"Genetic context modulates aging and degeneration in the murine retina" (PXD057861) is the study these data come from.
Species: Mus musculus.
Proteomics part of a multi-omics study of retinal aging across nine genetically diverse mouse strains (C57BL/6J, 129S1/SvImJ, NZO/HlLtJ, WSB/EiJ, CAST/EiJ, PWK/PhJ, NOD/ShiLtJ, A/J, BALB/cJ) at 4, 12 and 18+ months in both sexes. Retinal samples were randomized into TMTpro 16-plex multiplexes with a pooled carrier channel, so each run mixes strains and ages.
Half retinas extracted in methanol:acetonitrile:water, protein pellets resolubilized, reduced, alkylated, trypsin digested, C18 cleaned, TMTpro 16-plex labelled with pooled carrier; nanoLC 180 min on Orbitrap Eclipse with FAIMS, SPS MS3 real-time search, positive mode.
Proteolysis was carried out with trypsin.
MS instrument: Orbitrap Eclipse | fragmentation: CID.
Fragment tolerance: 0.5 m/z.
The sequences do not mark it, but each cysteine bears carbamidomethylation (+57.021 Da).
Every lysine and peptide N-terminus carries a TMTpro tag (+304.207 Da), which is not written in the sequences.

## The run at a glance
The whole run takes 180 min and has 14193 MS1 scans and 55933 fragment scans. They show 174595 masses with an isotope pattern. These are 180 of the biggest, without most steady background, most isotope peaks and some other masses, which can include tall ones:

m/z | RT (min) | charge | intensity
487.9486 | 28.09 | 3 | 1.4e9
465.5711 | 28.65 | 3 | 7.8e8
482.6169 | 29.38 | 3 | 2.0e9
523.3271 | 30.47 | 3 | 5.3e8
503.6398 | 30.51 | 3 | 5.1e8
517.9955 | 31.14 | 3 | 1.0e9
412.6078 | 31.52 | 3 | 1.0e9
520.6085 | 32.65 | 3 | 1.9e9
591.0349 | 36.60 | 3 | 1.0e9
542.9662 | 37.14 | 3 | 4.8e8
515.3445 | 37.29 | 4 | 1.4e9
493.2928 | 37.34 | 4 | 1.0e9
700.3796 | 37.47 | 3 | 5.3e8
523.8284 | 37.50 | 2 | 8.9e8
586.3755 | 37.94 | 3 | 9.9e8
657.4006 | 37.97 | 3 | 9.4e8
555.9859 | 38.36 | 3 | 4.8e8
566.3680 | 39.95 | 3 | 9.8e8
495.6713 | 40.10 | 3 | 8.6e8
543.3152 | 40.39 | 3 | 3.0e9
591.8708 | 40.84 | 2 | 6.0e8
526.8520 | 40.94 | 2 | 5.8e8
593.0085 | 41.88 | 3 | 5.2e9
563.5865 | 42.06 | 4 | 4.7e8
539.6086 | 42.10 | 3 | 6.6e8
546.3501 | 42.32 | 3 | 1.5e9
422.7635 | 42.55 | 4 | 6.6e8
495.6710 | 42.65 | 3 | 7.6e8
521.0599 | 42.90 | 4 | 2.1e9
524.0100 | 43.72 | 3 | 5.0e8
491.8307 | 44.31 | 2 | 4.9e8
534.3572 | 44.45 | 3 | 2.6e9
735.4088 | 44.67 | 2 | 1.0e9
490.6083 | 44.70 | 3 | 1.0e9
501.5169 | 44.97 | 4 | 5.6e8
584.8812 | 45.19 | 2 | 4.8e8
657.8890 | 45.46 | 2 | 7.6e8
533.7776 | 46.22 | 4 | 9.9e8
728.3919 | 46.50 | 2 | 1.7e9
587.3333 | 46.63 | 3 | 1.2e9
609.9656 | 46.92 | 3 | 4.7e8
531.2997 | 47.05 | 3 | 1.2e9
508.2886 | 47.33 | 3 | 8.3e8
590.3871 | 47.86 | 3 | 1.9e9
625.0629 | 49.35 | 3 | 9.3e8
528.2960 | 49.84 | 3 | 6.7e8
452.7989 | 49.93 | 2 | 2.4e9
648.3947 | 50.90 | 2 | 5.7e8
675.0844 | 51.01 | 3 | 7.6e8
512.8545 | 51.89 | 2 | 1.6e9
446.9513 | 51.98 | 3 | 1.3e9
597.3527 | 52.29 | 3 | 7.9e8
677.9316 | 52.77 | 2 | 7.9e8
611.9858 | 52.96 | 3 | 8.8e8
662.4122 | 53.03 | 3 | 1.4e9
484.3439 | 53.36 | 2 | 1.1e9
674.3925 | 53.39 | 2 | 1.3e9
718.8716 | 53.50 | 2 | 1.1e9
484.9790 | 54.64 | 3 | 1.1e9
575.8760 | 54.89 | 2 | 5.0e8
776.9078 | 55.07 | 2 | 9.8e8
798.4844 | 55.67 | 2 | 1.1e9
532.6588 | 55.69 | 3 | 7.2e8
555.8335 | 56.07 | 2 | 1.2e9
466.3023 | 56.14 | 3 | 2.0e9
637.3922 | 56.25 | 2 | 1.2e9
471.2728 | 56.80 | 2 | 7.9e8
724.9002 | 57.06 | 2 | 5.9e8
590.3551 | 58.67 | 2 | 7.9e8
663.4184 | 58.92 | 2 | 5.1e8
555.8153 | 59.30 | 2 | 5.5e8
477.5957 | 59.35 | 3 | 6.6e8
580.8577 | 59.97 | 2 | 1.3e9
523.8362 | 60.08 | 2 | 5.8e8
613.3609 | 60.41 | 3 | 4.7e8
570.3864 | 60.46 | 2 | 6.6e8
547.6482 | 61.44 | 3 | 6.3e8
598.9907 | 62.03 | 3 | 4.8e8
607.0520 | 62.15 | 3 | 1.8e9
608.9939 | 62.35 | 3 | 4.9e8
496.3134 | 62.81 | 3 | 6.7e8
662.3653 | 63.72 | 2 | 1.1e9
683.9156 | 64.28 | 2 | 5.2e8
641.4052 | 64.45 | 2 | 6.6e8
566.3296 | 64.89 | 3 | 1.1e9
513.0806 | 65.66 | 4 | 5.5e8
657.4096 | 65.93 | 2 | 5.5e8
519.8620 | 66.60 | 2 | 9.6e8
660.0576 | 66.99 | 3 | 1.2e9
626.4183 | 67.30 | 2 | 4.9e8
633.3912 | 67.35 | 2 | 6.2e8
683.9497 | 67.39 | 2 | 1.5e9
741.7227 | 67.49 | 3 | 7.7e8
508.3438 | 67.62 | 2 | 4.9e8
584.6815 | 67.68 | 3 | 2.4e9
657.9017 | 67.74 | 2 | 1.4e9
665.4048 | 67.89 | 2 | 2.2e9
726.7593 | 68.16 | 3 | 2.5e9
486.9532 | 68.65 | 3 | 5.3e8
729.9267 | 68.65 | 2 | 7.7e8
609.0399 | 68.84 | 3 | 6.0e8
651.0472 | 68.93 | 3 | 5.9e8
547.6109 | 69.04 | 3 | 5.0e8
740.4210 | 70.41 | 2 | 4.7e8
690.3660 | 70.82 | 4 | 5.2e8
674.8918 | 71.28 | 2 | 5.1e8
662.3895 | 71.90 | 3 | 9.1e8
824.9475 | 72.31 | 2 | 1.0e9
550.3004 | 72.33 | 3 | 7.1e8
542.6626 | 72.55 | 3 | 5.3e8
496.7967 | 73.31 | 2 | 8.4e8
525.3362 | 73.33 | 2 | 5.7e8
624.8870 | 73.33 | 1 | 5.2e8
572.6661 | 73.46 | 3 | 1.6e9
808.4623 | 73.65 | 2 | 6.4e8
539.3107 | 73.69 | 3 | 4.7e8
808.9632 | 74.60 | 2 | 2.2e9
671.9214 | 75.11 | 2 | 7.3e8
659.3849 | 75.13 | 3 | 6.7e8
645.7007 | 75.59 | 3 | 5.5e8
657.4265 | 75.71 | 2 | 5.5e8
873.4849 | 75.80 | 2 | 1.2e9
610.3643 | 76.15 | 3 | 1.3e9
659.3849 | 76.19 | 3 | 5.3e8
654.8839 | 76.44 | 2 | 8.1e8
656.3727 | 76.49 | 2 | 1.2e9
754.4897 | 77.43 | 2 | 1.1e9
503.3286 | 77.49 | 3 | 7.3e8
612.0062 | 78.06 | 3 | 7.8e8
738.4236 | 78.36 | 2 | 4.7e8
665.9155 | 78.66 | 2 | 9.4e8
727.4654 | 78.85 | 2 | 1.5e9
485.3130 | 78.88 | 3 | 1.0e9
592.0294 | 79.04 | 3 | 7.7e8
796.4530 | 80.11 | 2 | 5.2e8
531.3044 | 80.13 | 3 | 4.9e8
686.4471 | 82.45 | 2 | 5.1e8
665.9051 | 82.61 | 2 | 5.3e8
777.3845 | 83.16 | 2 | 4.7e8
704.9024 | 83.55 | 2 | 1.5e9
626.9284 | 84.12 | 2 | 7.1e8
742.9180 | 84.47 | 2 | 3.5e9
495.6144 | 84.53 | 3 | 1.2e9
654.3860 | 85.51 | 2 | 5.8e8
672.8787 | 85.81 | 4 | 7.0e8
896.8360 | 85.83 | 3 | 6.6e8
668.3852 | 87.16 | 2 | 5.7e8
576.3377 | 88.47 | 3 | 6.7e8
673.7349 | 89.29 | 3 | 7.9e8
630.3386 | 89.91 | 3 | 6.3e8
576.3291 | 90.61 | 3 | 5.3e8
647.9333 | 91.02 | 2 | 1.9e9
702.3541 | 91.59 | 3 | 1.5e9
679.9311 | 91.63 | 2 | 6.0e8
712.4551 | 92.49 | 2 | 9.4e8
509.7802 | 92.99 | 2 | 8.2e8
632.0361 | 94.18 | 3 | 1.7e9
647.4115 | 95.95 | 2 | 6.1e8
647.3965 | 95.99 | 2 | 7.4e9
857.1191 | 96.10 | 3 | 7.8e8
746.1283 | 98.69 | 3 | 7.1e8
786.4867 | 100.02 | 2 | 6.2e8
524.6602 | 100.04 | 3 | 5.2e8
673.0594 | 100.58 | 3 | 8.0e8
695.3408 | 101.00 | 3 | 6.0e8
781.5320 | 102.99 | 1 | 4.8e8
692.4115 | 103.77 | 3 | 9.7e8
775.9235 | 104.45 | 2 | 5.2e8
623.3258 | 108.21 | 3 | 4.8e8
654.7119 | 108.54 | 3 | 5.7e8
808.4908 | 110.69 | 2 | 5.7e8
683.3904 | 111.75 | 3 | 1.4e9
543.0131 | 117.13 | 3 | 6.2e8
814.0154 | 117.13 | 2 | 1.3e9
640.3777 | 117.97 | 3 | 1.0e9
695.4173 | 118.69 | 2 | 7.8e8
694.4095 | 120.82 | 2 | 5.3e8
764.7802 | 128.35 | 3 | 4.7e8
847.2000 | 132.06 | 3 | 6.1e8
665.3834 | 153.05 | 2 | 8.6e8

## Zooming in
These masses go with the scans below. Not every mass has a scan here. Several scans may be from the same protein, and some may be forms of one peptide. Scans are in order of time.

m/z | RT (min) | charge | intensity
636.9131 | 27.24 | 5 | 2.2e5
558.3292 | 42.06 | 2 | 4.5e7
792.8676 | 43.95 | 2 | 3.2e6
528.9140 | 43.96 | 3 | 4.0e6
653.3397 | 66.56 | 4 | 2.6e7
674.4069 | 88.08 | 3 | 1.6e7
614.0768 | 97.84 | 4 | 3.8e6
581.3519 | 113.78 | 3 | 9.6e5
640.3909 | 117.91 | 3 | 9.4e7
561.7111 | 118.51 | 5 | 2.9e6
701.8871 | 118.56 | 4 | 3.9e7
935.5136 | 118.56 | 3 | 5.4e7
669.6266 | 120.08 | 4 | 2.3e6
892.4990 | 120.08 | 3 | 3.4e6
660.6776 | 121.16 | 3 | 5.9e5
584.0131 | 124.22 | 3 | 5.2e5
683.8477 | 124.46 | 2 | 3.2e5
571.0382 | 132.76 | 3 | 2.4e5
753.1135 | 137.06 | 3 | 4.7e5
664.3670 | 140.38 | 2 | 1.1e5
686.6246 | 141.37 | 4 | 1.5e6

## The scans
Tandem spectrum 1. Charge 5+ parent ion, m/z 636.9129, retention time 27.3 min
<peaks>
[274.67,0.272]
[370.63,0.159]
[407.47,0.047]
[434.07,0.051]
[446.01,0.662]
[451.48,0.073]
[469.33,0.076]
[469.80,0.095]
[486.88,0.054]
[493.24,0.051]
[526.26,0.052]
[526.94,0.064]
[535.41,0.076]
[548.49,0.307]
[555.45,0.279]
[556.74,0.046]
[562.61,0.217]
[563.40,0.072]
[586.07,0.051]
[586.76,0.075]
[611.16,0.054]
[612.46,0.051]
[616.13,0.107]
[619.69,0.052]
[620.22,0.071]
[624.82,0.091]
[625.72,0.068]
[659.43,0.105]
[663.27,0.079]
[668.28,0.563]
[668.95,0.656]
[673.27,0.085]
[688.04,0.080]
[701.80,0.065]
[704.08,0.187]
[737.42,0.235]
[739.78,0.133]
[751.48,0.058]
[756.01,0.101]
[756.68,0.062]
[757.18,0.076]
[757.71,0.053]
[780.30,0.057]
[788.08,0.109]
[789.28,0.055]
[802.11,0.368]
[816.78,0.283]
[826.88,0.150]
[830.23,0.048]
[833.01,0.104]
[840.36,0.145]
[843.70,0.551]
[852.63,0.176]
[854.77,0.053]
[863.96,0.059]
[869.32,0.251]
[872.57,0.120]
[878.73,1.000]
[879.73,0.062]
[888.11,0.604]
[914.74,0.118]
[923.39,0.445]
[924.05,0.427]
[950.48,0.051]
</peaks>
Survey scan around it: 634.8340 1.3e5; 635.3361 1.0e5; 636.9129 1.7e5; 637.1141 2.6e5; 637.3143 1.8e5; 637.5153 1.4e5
Proposed peptides:
1) TEQASEEHEQETAAPEHEGTHPK	confident
Protein: A-kinase anchor protein 12 (Akap12, Q9WTQ5)
What each peak is:
878.73	b21 3+
888.11	b13 2+
668.28	y9 2+ or y3-NH3
843.70	y5
923.39	b14 2+
802.11	b11 2+
548.49	y2
816.78	y19 3+
555.45	y7 2+
274.67	y2 2+
737.42	b10 2+ or b17 3+
704.08	y10 2+
852.63	b12 2+
840.36	y20 3+
739.78	y11 2+
833.01	b20 3+
673.27	b9 2+
663.27	b3
535.41	b2
451.48	y1
950.48	b6

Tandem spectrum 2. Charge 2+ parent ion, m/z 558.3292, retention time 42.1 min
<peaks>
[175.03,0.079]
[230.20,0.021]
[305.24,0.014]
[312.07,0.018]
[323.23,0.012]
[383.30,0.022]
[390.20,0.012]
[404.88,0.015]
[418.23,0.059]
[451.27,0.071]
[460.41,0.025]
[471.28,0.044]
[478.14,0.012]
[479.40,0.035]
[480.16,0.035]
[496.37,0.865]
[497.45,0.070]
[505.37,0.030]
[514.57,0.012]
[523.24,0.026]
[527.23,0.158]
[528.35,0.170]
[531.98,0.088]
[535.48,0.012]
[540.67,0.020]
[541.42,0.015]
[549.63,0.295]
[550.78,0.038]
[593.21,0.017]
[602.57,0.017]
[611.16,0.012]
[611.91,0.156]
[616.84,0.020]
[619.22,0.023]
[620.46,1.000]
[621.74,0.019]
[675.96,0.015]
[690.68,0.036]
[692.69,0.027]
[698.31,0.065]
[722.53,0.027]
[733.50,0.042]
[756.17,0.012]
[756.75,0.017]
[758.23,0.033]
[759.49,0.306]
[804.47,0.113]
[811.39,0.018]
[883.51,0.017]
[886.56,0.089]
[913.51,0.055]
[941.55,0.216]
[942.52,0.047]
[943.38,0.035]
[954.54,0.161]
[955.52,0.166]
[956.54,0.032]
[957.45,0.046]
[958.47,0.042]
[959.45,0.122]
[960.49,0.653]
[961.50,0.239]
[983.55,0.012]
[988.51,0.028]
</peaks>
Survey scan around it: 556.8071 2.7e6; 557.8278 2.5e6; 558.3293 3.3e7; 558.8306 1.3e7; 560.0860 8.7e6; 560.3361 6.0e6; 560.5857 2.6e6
Proposed peptides:
1) SVELAHR	likely
Protein: Apolipoprotein B-100 (Apob, E9Q414), if the peptide is right
What each peak is:
620.46	b3
496.37	y4
549.63	precursor-H2O 2+
941.55	b6
804.47	b5
175.03	y1
497.45	y4 isotope
913.51	a6
942.52	b6 isotope
733.50	b4
479.40	y4-NH3
383.30	y3

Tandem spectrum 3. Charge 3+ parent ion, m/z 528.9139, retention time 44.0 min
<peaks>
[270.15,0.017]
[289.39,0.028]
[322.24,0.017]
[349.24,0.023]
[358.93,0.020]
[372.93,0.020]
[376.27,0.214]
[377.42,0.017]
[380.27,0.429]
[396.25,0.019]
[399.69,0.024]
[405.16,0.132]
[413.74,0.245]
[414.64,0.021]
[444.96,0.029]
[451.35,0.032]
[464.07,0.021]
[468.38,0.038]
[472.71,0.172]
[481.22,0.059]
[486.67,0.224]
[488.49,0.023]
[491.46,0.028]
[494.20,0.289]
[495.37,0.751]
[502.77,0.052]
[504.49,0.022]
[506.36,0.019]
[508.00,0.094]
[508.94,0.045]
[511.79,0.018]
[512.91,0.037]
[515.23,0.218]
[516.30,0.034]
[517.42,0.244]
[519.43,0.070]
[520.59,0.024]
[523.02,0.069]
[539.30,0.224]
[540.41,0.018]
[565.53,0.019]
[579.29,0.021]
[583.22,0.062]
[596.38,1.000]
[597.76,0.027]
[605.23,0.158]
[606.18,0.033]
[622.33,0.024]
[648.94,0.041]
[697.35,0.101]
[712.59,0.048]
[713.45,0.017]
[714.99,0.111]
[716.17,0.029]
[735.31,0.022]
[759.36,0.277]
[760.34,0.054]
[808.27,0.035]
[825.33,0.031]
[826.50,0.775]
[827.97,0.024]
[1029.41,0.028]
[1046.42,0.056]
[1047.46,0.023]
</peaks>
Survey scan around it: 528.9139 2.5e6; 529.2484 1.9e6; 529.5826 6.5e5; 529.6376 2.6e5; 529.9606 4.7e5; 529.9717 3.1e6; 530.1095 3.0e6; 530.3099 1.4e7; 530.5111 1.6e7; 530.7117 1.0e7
Proposed peptides:
1) YDNEYGYSNR	confident
Protein: Glyceraldehyde-3-phosphate dehydrogenase (Gapdh, P16858) (or a close relative)
What each peak is:
596.38	y5
826.50	b4
495.37	b5 2+
380.27	y6 2+
759.36	y6
413.74	b4 2+
539.30	y4
486.67	b5-H2O 2+ or b5-NH3 2+
515.23	b6-H2O 2+ or b6-NH3 2+
376.27	y3
605.23	b7 2+
697.35	b3
583.22	b2
1046.42	b6
760.34	y6 isotope
648.94	b8 2+
468.38	b1
444.96	y7 2+
1047.46	b6 isotope
540.41	y4 isotope
377.42	y3 isotope

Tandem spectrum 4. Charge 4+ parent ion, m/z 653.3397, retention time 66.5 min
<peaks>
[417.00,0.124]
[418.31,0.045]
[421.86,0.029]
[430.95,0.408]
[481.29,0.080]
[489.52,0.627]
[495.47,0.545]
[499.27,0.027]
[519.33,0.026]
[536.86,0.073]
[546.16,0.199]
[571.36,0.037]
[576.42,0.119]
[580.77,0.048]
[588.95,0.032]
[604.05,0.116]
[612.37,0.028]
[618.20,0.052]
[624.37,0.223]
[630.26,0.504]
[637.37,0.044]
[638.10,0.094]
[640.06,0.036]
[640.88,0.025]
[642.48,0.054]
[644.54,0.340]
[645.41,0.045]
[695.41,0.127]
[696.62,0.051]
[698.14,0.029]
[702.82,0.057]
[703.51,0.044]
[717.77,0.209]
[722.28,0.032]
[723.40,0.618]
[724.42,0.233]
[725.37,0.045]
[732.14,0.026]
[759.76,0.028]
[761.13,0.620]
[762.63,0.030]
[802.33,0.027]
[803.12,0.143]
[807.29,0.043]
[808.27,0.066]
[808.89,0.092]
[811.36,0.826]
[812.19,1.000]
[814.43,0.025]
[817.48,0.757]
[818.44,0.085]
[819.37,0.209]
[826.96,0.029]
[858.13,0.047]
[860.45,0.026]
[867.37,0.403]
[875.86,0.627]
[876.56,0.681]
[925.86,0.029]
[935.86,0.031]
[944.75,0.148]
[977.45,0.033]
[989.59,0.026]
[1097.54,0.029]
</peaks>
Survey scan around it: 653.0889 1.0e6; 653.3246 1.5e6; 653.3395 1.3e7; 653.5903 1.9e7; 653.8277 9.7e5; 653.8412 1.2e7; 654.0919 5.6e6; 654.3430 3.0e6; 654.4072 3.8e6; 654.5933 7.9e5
Proposed peptides: unidentified

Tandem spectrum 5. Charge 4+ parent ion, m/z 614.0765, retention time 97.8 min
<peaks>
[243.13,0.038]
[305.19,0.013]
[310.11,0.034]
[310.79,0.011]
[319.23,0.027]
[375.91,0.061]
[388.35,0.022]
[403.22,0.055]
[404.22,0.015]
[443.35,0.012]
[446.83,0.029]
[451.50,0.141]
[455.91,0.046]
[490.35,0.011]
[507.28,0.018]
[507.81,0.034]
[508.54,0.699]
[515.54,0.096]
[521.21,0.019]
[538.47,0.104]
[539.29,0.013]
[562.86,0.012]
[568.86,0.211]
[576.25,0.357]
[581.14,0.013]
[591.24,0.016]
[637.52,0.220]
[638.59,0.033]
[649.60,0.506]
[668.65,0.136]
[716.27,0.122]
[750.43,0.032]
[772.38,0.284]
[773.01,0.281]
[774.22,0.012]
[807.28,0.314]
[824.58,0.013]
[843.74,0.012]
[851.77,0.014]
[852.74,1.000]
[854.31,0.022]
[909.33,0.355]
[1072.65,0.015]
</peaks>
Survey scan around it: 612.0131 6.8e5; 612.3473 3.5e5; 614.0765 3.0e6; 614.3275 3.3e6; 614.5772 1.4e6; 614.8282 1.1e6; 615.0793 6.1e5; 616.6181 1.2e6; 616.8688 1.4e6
Proposed peptides:
1) CGIIHPGEDFLCLEGK	possible
2) CGILHPGEDFLCLEGK	possible
Protein: Plasma membrane calcium-transporting ATPase 1 (Atp2b1, G5E829) (or a close relative)
What each peak is, taking the likeliest candidate:
852.74	b12 2+
508.54	y2
576.25	b8-H2O 2+
909.33	b13 2+
772.38	b11 2+
637.52	y3
451.50	y1
716.27	b10 2+
375.91	y4 2+
455.91	y5 2+
638.59	y3 isotope
750.43	y4
319.23	y3 2+

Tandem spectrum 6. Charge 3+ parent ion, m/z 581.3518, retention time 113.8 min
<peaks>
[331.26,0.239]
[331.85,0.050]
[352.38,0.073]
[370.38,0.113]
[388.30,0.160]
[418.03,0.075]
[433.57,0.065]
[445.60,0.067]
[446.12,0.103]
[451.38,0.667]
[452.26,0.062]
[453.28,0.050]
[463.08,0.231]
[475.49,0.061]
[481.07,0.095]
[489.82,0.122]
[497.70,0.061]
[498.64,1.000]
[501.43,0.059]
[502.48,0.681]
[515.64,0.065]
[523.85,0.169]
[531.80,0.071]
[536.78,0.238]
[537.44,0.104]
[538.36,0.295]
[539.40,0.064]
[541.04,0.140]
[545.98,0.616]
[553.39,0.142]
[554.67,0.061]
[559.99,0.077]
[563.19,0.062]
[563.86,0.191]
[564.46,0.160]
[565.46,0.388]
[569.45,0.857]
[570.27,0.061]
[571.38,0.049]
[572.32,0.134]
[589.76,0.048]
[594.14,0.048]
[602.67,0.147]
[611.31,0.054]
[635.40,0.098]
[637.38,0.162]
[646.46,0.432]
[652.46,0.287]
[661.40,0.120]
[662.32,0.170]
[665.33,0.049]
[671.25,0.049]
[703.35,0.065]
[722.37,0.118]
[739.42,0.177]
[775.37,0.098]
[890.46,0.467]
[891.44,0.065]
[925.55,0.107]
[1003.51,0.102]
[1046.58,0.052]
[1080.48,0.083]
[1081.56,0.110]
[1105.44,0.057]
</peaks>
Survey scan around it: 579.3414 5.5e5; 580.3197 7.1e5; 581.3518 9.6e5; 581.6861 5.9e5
Proposed peptides:
1) LMLLDLSSNK	confident
Protein: Amphoterin-induced protein 1 (Amigo1, Q80ZD8)
What each peak is:
502.48	b6 2+
451.38	y1
545.98	b7 2+
890.46	b5
646.46	b9 2+
565.46	y2
652.46	y3
739.42	y4
662.32	b3
637.38	b9-H2O 2+
541.04	y7 2+
722.37	y4-NH3
370.38	y4 2+
446.12	b5 2+
1003.51	b6
775.37	b4
635.40	y3-NH3
1080.48	y7
891.44	b5 isotope
452.26	y1 isotope

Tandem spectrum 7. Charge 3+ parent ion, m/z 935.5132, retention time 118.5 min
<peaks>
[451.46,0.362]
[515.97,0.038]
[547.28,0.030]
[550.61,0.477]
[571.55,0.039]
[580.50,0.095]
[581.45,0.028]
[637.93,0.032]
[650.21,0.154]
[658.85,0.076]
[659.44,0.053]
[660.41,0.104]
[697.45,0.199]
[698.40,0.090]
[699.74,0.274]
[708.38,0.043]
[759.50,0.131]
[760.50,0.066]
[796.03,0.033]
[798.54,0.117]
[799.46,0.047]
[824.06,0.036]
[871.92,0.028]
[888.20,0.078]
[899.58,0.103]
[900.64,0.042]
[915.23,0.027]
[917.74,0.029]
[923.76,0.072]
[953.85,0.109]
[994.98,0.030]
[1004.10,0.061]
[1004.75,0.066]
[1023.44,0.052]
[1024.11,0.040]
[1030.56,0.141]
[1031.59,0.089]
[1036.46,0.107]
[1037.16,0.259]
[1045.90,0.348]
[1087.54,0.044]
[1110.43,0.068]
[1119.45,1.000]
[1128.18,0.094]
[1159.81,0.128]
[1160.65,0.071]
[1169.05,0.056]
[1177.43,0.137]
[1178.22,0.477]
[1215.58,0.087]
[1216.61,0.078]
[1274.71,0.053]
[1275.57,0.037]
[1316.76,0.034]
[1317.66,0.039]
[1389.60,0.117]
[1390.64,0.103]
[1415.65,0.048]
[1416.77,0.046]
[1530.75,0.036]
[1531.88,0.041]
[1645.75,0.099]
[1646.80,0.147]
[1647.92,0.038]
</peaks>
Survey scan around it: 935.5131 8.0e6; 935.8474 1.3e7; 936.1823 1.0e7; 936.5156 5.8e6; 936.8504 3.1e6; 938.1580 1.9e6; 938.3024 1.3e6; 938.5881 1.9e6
Proposed peptides:
1) EILVGDVGQTVDDPYTTFVK	confident
Protein: Cofilin-1 (Cfl1, P18760)
What each peak is:
1119.45	b18-H2O 2+
550.61	y2
451.46	y1
1045.90	b17-H2O 2+
697.45	y3
650.21	b10-H2O 2+
1030.56	b7
1177.43	y19-H2O 2+ or b19 2+
759.50	b4
1159.81	y7
798.54	y4
1389.60	y9
953.85	b15 2+
660.41	b3
899.58	y5
1390.64	y9 isotope
1645.75	b13
580.50	y7 2+
1128.18	b18 2+
698.40	y3 isotope
1031.59	b7 isotope
1215.58	b9
888.20	y13 2+
1216.61	b9 isotope
658.85	b10 2+
1160.65	y7 isotope
760.50	b4 isotope
1004.10	b16 2+
1274.71	y8
1023.44	y16 2+
1415.65	b11
799.46	y4 isotope
1416.77	b11 isotope
1087.54	b8
708.38	b11 2+
900.64	y5 isotope
1531.88	b12 isotope
1275.57	y8 isotope
1530.75	b12
1316.76	b10
637.93	y8 2+
547.28	b2
871.92	b14 2+

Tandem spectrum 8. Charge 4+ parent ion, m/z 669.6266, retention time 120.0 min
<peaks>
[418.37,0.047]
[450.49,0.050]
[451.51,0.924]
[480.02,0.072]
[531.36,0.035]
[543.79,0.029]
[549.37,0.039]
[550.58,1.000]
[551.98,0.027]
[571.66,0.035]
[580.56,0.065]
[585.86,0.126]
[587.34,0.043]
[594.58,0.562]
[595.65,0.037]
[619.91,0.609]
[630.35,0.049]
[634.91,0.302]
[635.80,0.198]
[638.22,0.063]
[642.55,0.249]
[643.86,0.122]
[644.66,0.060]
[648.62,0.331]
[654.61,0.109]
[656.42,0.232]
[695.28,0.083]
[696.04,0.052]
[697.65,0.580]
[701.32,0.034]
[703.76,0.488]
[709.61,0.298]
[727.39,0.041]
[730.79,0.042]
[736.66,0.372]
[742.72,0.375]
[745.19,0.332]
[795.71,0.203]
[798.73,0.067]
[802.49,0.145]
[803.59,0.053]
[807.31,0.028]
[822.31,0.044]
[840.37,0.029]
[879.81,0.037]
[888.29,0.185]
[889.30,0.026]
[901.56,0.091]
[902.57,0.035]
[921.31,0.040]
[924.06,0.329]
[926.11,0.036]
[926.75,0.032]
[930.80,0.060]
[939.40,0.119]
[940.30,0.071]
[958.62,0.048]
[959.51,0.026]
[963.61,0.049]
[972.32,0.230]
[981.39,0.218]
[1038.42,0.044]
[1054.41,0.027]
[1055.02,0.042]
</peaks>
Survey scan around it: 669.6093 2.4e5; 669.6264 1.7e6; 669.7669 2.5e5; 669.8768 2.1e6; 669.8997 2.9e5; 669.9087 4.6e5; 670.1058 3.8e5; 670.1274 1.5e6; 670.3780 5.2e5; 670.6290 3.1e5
Against scan 7, this peptide measures about 129.04 Da lighter. Recurring here: that scan's y1, y2, y3 and y13 2+. Shifted by that mass, divided by the ion's charge: that scan's b2 to 418.37 (b1 here), b7 to 901.56 (b6 here), b8 to 958.62 (b7 here), b10 2+ to 594.58 (b9 2+ here), b11 2+ to 643.86 (b10 2+ here).
Proposed peptides:
1) ILVGDVGQTVDDPYTTFVK	confident
Protein: Cofilin-1 (Cfl1, P18760)
What each peak is:
550.58	y2
451.51	y1
697.65	y3
594.58	b9 2+
745.19	y10 2+
981.39	b16-H2O 2+
795.71	y11 2+
888.29	y13 2+
802.49	b5
643.86	b10 2+
901.56	b6
695.28	y9 2+
803.59	b5 isotope
958.62	b7
418.37	b1
902.57	b6 isotope
959.51	b7 isotope

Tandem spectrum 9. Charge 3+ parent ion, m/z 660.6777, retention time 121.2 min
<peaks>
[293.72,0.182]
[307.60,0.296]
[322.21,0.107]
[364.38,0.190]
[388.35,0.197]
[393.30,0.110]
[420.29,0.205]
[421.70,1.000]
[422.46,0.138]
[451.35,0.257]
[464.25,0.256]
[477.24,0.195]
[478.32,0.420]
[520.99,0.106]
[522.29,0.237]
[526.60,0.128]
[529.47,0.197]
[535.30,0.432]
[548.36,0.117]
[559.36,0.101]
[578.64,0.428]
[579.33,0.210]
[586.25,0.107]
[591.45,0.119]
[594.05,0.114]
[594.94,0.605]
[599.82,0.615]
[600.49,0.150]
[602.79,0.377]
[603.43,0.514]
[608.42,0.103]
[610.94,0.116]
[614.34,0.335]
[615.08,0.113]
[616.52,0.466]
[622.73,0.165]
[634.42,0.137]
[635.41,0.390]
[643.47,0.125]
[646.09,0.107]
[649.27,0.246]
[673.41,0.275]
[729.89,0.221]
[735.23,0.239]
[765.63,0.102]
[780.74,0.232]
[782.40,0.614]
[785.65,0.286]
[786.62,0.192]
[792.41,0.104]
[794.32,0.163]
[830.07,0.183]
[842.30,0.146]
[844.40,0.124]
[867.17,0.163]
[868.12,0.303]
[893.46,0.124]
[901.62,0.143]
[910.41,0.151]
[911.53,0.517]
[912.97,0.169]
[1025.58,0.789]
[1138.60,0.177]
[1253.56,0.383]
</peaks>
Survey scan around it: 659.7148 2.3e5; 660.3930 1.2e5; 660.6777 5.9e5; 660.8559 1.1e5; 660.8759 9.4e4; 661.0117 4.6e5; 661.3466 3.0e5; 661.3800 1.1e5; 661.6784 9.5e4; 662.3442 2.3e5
Proposed peptides:
1) DGHIDINEFLEAFR	confident
Protein: Serine/threonine-protein phosphatase with EF-hands 2 (Ppef2, O35385)
What each peak is:
421.70	b5 2+
1025.58	y8
599.82	b8 2+
782.40	y6
911.53	y7
535.30	b7 2+
478.32	b6 2+
635.41	y5
1253.56	y10
614.34	b3
307.60	b3 2+
785.65	b11-H2O 2+
673.41	b9 2+
522.29	y4
729.89	b10 2+
420.29	b1
477.24	b2
364.38	b4 2+
830.07	b12 2+
1138.60	y9
794.32	b11 2+
842.30	b5
893.46	y7-H2O
393.30	y3
322.21	y2
586.25	a3

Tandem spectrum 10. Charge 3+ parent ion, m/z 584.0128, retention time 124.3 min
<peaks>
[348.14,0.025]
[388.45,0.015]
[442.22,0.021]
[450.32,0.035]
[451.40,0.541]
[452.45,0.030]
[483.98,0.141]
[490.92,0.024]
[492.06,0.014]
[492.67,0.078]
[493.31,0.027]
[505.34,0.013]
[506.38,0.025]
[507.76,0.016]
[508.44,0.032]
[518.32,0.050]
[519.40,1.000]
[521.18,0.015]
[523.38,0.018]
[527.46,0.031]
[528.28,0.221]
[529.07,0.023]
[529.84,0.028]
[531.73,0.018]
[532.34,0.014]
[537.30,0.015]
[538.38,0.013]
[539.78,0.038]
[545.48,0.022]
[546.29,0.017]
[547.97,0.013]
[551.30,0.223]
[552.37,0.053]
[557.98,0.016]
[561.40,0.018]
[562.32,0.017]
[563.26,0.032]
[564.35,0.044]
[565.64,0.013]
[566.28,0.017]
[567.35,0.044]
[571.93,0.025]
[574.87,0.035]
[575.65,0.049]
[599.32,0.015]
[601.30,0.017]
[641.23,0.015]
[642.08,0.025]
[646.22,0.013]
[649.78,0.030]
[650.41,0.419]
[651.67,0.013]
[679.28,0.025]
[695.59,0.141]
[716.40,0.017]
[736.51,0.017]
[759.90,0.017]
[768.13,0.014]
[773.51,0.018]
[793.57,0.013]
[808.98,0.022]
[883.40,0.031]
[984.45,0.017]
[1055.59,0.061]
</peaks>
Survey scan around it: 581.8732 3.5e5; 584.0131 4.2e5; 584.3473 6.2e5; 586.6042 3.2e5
Proposed peptides:
1) NIFGFTALMK	confident
Protein: Ankyrin repeat domain-containing protein 33B (Ankrd33b, Q3U0L2)
What each peak is:
519.40	b7-H2O 2+
451.40	y1
650.41	b9 2+
528.28	b7 2+
695.59	y3
483.98	b6-H2O 2+
1055.59	b7
564.35	y2-H2O
883.40	b5
452.45	y1 isotope

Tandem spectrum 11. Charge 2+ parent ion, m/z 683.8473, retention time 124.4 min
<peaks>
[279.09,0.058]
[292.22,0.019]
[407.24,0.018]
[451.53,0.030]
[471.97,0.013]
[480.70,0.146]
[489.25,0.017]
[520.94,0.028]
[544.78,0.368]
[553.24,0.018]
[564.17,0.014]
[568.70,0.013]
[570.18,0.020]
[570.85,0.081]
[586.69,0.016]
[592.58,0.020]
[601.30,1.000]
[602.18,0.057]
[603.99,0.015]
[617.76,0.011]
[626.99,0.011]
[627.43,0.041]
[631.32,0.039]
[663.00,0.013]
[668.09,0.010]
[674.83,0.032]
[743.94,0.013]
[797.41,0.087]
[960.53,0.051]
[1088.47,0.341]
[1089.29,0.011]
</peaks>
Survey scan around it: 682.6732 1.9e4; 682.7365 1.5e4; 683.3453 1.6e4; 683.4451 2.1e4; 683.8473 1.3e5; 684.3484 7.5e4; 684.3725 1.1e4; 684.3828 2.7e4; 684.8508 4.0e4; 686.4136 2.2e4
Proposed peptides:
1) FTDEYQLF	confident
Protein: Calcium/calmodulin-dependent protein kinase type II subunit delta (Camk2d, Q6PHZ2)
What each peak is:
1088.47	b6
797.41	b4
279.09	y2
960.53	b5
674.83	precursor-H2O 2+
1089.29	b6 isotope

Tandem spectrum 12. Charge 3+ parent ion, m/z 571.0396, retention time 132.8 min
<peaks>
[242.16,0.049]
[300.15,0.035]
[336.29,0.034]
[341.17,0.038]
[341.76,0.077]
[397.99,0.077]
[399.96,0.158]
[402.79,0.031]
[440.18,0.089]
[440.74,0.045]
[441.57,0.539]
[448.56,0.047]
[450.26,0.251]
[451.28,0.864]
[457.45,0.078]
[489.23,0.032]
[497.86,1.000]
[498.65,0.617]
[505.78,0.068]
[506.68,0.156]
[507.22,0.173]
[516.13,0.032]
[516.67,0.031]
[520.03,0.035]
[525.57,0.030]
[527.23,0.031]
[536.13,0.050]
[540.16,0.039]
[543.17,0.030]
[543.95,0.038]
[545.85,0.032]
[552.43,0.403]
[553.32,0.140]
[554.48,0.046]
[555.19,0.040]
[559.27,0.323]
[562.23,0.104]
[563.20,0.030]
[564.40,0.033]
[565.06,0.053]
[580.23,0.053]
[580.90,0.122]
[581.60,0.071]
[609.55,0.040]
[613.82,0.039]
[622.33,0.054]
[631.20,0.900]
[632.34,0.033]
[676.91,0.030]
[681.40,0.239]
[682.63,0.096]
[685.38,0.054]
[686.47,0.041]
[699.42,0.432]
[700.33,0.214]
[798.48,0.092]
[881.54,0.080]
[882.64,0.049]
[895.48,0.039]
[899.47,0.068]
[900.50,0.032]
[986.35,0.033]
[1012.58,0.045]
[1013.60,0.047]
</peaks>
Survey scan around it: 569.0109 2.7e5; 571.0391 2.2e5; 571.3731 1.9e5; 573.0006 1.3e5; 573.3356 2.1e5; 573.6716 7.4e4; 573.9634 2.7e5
Proposed peptides:
1) ALPVLTLFTK	confident
Protein: Glutaredoxin-like protein C5orf63 homolog (Q9CWB7)
What each peak is:
497.86	b7-H2O 2+
631.20	b9 2+
451.28	y1
441.57	b6-H2O 2+
699.42	y3
552.43	y2
450.26	b6 2+
681.40	y3-H2O
700.33	y3 isotope
507.22	b7 2+
399.96	b5 2+
553.32	y2 isotope
798.48	b5
881.54	b6-H2O
457.45	y5 2+
899.47	b6
685.38	b4
882.64	b6-H2O isotope
1012.58	b7
900.50	b6 isotope
489.23	b2

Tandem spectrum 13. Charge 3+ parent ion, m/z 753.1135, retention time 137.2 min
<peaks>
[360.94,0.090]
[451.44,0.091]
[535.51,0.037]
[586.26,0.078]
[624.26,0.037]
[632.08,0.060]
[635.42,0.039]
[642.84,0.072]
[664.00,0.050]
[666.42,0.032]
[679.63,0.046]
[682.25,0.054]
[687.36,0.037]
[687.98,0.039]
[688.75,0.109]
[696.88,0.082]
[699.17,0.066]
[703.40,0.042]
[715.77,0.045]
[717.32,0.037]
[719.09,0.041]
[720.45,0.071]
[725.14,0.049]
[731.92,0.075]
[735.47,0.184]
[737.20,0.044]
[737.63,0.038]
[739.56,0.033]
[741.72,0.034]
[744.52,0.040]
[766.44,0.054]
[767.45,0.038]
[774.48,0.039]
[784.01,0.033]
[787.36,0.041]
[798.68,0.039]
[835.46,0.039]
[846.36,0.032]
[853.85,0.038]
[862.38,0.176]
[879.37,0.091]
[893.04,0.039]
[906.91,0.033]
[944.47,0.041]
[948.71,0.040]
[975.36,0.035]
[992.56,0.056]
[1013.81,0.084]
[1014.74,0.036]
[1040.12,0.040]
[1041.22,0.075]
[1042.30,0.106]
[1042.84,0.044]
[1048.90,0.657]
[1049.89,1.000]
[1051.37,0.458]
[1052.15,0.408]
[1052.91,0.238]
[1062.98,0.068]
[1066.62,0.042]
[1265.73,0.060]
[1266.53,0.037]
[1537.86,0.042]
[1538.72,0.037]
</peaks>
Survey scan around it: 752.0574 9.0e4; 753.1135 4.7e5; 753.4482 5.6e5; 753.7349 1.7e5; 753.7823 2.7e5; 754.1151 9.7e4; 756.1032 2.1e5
Proposed peptides:
1) TECALLGFLLDLKR	confident
Protein: Plasma membrane calcium-transporting ATPase 1 (Atp2b1, G5E829)
What each peak is:
1049.89	b7
862.38	y12 2+
1042.30	b13 2+
879.37	b5
360.94	y3 2+
720.45	y3
1265.73	y8
992.56	b6
766.44	b4
1537.86	b11
948.71	y5
835.46	y4
1266.53	y8 isotope
1538.72	b11 isotope

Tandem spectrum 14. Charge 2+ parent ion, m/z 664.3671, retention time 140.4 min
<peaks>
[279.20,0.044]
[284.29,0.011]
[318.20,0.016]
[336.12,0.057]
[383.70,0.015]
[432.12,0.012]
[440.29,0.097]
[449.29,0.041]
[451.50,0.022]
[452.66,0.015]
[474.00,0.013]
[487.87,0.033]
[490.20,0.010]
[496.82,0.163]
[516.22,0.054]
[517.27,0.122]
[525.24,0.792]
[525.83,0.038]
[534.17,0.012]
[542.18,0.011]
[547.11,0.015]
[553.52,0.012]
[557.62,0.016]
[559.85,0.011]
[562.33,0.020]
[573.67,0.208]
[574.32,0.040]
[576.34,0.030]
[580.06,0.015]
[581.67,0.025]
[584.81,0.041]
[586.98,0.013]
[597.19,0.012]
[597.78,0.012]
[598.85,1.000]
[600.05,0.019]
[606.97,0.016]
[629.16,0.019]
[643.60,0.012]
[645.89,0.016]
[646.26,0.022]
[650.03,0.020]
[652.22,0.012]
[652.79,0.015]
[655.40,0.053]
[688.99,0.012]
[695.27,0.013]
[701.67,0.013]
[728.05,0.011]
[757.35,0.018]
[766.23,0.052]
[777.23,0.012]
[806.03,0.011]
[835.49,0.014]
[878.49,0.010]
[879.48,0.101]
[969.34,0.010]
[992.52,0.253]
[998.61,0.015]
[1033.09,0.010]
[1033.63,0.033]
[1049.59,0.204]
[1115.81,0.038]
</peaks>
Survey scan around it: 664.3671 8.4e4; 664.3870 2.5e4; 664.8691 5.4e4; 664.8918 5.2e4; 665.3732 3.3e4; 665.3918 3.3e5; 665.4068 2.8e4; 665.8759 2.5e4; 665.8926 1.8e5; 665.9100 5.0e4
Relative to scan 13, the neutral mass is about 929.60 Da lighter. Shared peaks include that scan's b5, b6 and b7. Moved by the same mass: scan 13's y8 to 336.12 (y3 here).
Proposed peptides:
1) TECALLGFL	confident
Protein: Plasma membrane calcium-transporting ATPase 1 (Atp2b1, G5E829)
What each peak is:
992.52	b6
1049.59	b7
517.27	b2-H2O
879.48	b5
336.12	y3
655.40	precursor-H2O 2+
279.20	y2
449.29	y4
562.33	y5

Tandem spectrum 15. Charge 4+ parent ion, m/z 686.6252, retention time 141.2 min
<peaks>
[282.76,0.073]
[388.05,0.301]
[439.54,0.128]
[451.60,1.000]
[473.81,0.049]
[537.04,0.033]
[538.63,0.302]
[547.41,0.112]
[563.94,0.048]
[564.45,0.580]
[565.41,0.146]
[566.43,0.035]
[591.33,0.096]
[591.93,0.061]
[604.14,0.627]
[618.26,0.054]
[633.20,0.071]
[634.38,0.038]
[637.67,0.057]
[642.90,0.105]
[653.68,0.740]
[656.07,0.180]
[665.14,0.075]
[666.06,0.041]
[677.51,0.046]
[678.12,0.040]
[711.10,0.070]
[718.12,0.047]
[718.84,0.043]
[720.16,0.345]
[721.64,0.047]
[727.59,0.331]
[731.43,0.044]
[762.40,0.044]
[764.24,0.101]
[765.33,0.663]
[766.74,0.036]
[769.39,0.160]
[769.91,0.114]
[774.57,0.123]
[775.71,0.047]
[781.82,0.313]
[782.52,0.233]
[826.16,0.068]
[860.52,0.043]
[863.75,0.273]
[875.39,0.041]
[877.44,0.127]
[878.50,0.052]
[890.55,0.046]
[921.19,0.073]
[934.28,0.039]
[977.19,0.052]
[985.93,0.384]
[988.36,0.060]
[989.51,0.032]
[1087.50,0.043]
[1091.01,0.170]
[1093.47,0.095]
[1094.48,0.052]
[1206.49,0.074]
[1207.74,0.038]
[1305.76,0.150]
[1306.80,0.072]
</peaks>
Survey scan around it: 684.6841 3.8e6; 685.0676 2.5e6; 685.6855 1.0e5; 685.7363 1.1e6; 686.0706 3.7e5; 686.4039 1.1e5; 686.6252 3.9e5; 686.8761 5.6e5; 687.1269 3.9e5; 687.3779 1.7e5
Proposed peptides:
1) NVDMLSELVQEYDEPILK	confident
Protein: Nucleosome assembly protein 1-like 4 (Nap1l4, Q78ZA7)
What each peak is:
653.68	b9 2+
564.45	y2
985.93	b14 2+
720.16	y9 2+
781.82	b11 2+
388.05	y4 2+
863.75	b12 2+
656.07	y8 2+
1091.01	b16 2+
769.39	y10 2+
1305.76	b9
565.41	y2 isotope
439.54	b5 2+
877.44	b5
774.57	y4
547.41	y2-NH3 or b7 2+
591.33	y7 2+
1093.47	b7
282.76	y2 2+
921.19	b13 2+
1306.80	b9 isotope
826.16	y11 2+
878.50	b5 isotope
1094.48	b7 isotope
775.71	y4 isotope
677.51	y3
890.55	y12 2+
860.52	b5-NH3
934.28	y13 2+

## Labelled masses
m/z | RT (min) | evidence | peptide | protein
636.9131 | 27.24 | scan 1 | TEQASEEHEQETAAPEHEGTHPK | Akap12
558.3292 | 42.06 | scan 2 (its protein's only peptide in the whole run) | SVELAHR (uncertain) | Apob, if the peptide is right (rests on one peptide)
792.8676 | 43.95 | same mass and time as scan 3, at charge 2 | YDNEYGYSNR | Gapdh (or a close relative)
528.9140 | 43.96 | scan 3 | YDNEYGYSNR | Gapdh (or a close relative)
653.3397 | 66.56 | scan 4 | unknown | -
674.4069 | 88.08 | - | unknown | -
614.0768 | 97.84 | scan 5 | CGIIHPGEDFLCLEGK (I or L uncertain) | Atp2b1 (or a close relative)
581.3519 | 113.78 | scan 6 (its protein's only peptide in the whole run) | LMLLDLSSNK | Amigo1 (rests on one peptide)
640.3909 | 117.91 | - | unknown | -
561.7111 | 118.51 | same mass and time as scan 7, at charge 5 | EILVGDVGQTVDDPYTTFVK | Cfl1
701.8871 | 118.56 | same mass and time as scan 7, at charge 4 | EILVGDVGQTVDDPYTTFVK | Cfl1
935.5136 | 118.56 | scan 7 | EILVGDVGQTVDDPYTTFVK | Cfl1
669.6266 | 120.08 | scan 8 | ILVGDVGQTVDDPYTTFVK | Cfl1
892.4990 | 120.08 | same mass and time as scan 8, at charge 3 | ILVGDVGQTVDDPYTTFVK | Cfl1
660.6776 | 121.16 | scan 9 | DGHIDINEFLEAFR | Ppef2
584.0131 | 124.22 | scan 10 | NIFGFTALMK | Ankrd33b
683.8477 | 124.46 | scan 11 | FTDEYQLF | Camk2d
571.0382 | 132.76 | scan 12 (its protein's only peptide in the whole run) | ALPVLTLFTK | Glutaredoxin-like protein C5orf63 homolog (Q9CWB7) (rests on one peptide)
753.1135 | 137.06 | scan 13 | TECALLGFLLDLKR | Atp2b1
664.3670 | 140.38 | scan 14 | TECALLGFL | Atp2b1
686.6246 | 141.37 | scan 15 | NVDMLSELVQEYDEPILK | Nap1l4

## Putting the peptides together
- Scans 5, 13 and 14: 3 peptides of Plasma membrane calcium-transporting ATPase 1 (Atp2b1, G5E829). These scans cover residues 545-558 and 722-737 of its 1220 residues. 1 of the peptides could also come from a close relative.
- Scans 7 and 8: 2 peptides of Cofilin-1 (Cfl1, P18760). These scans cover residues 54-73 of its 166 residues.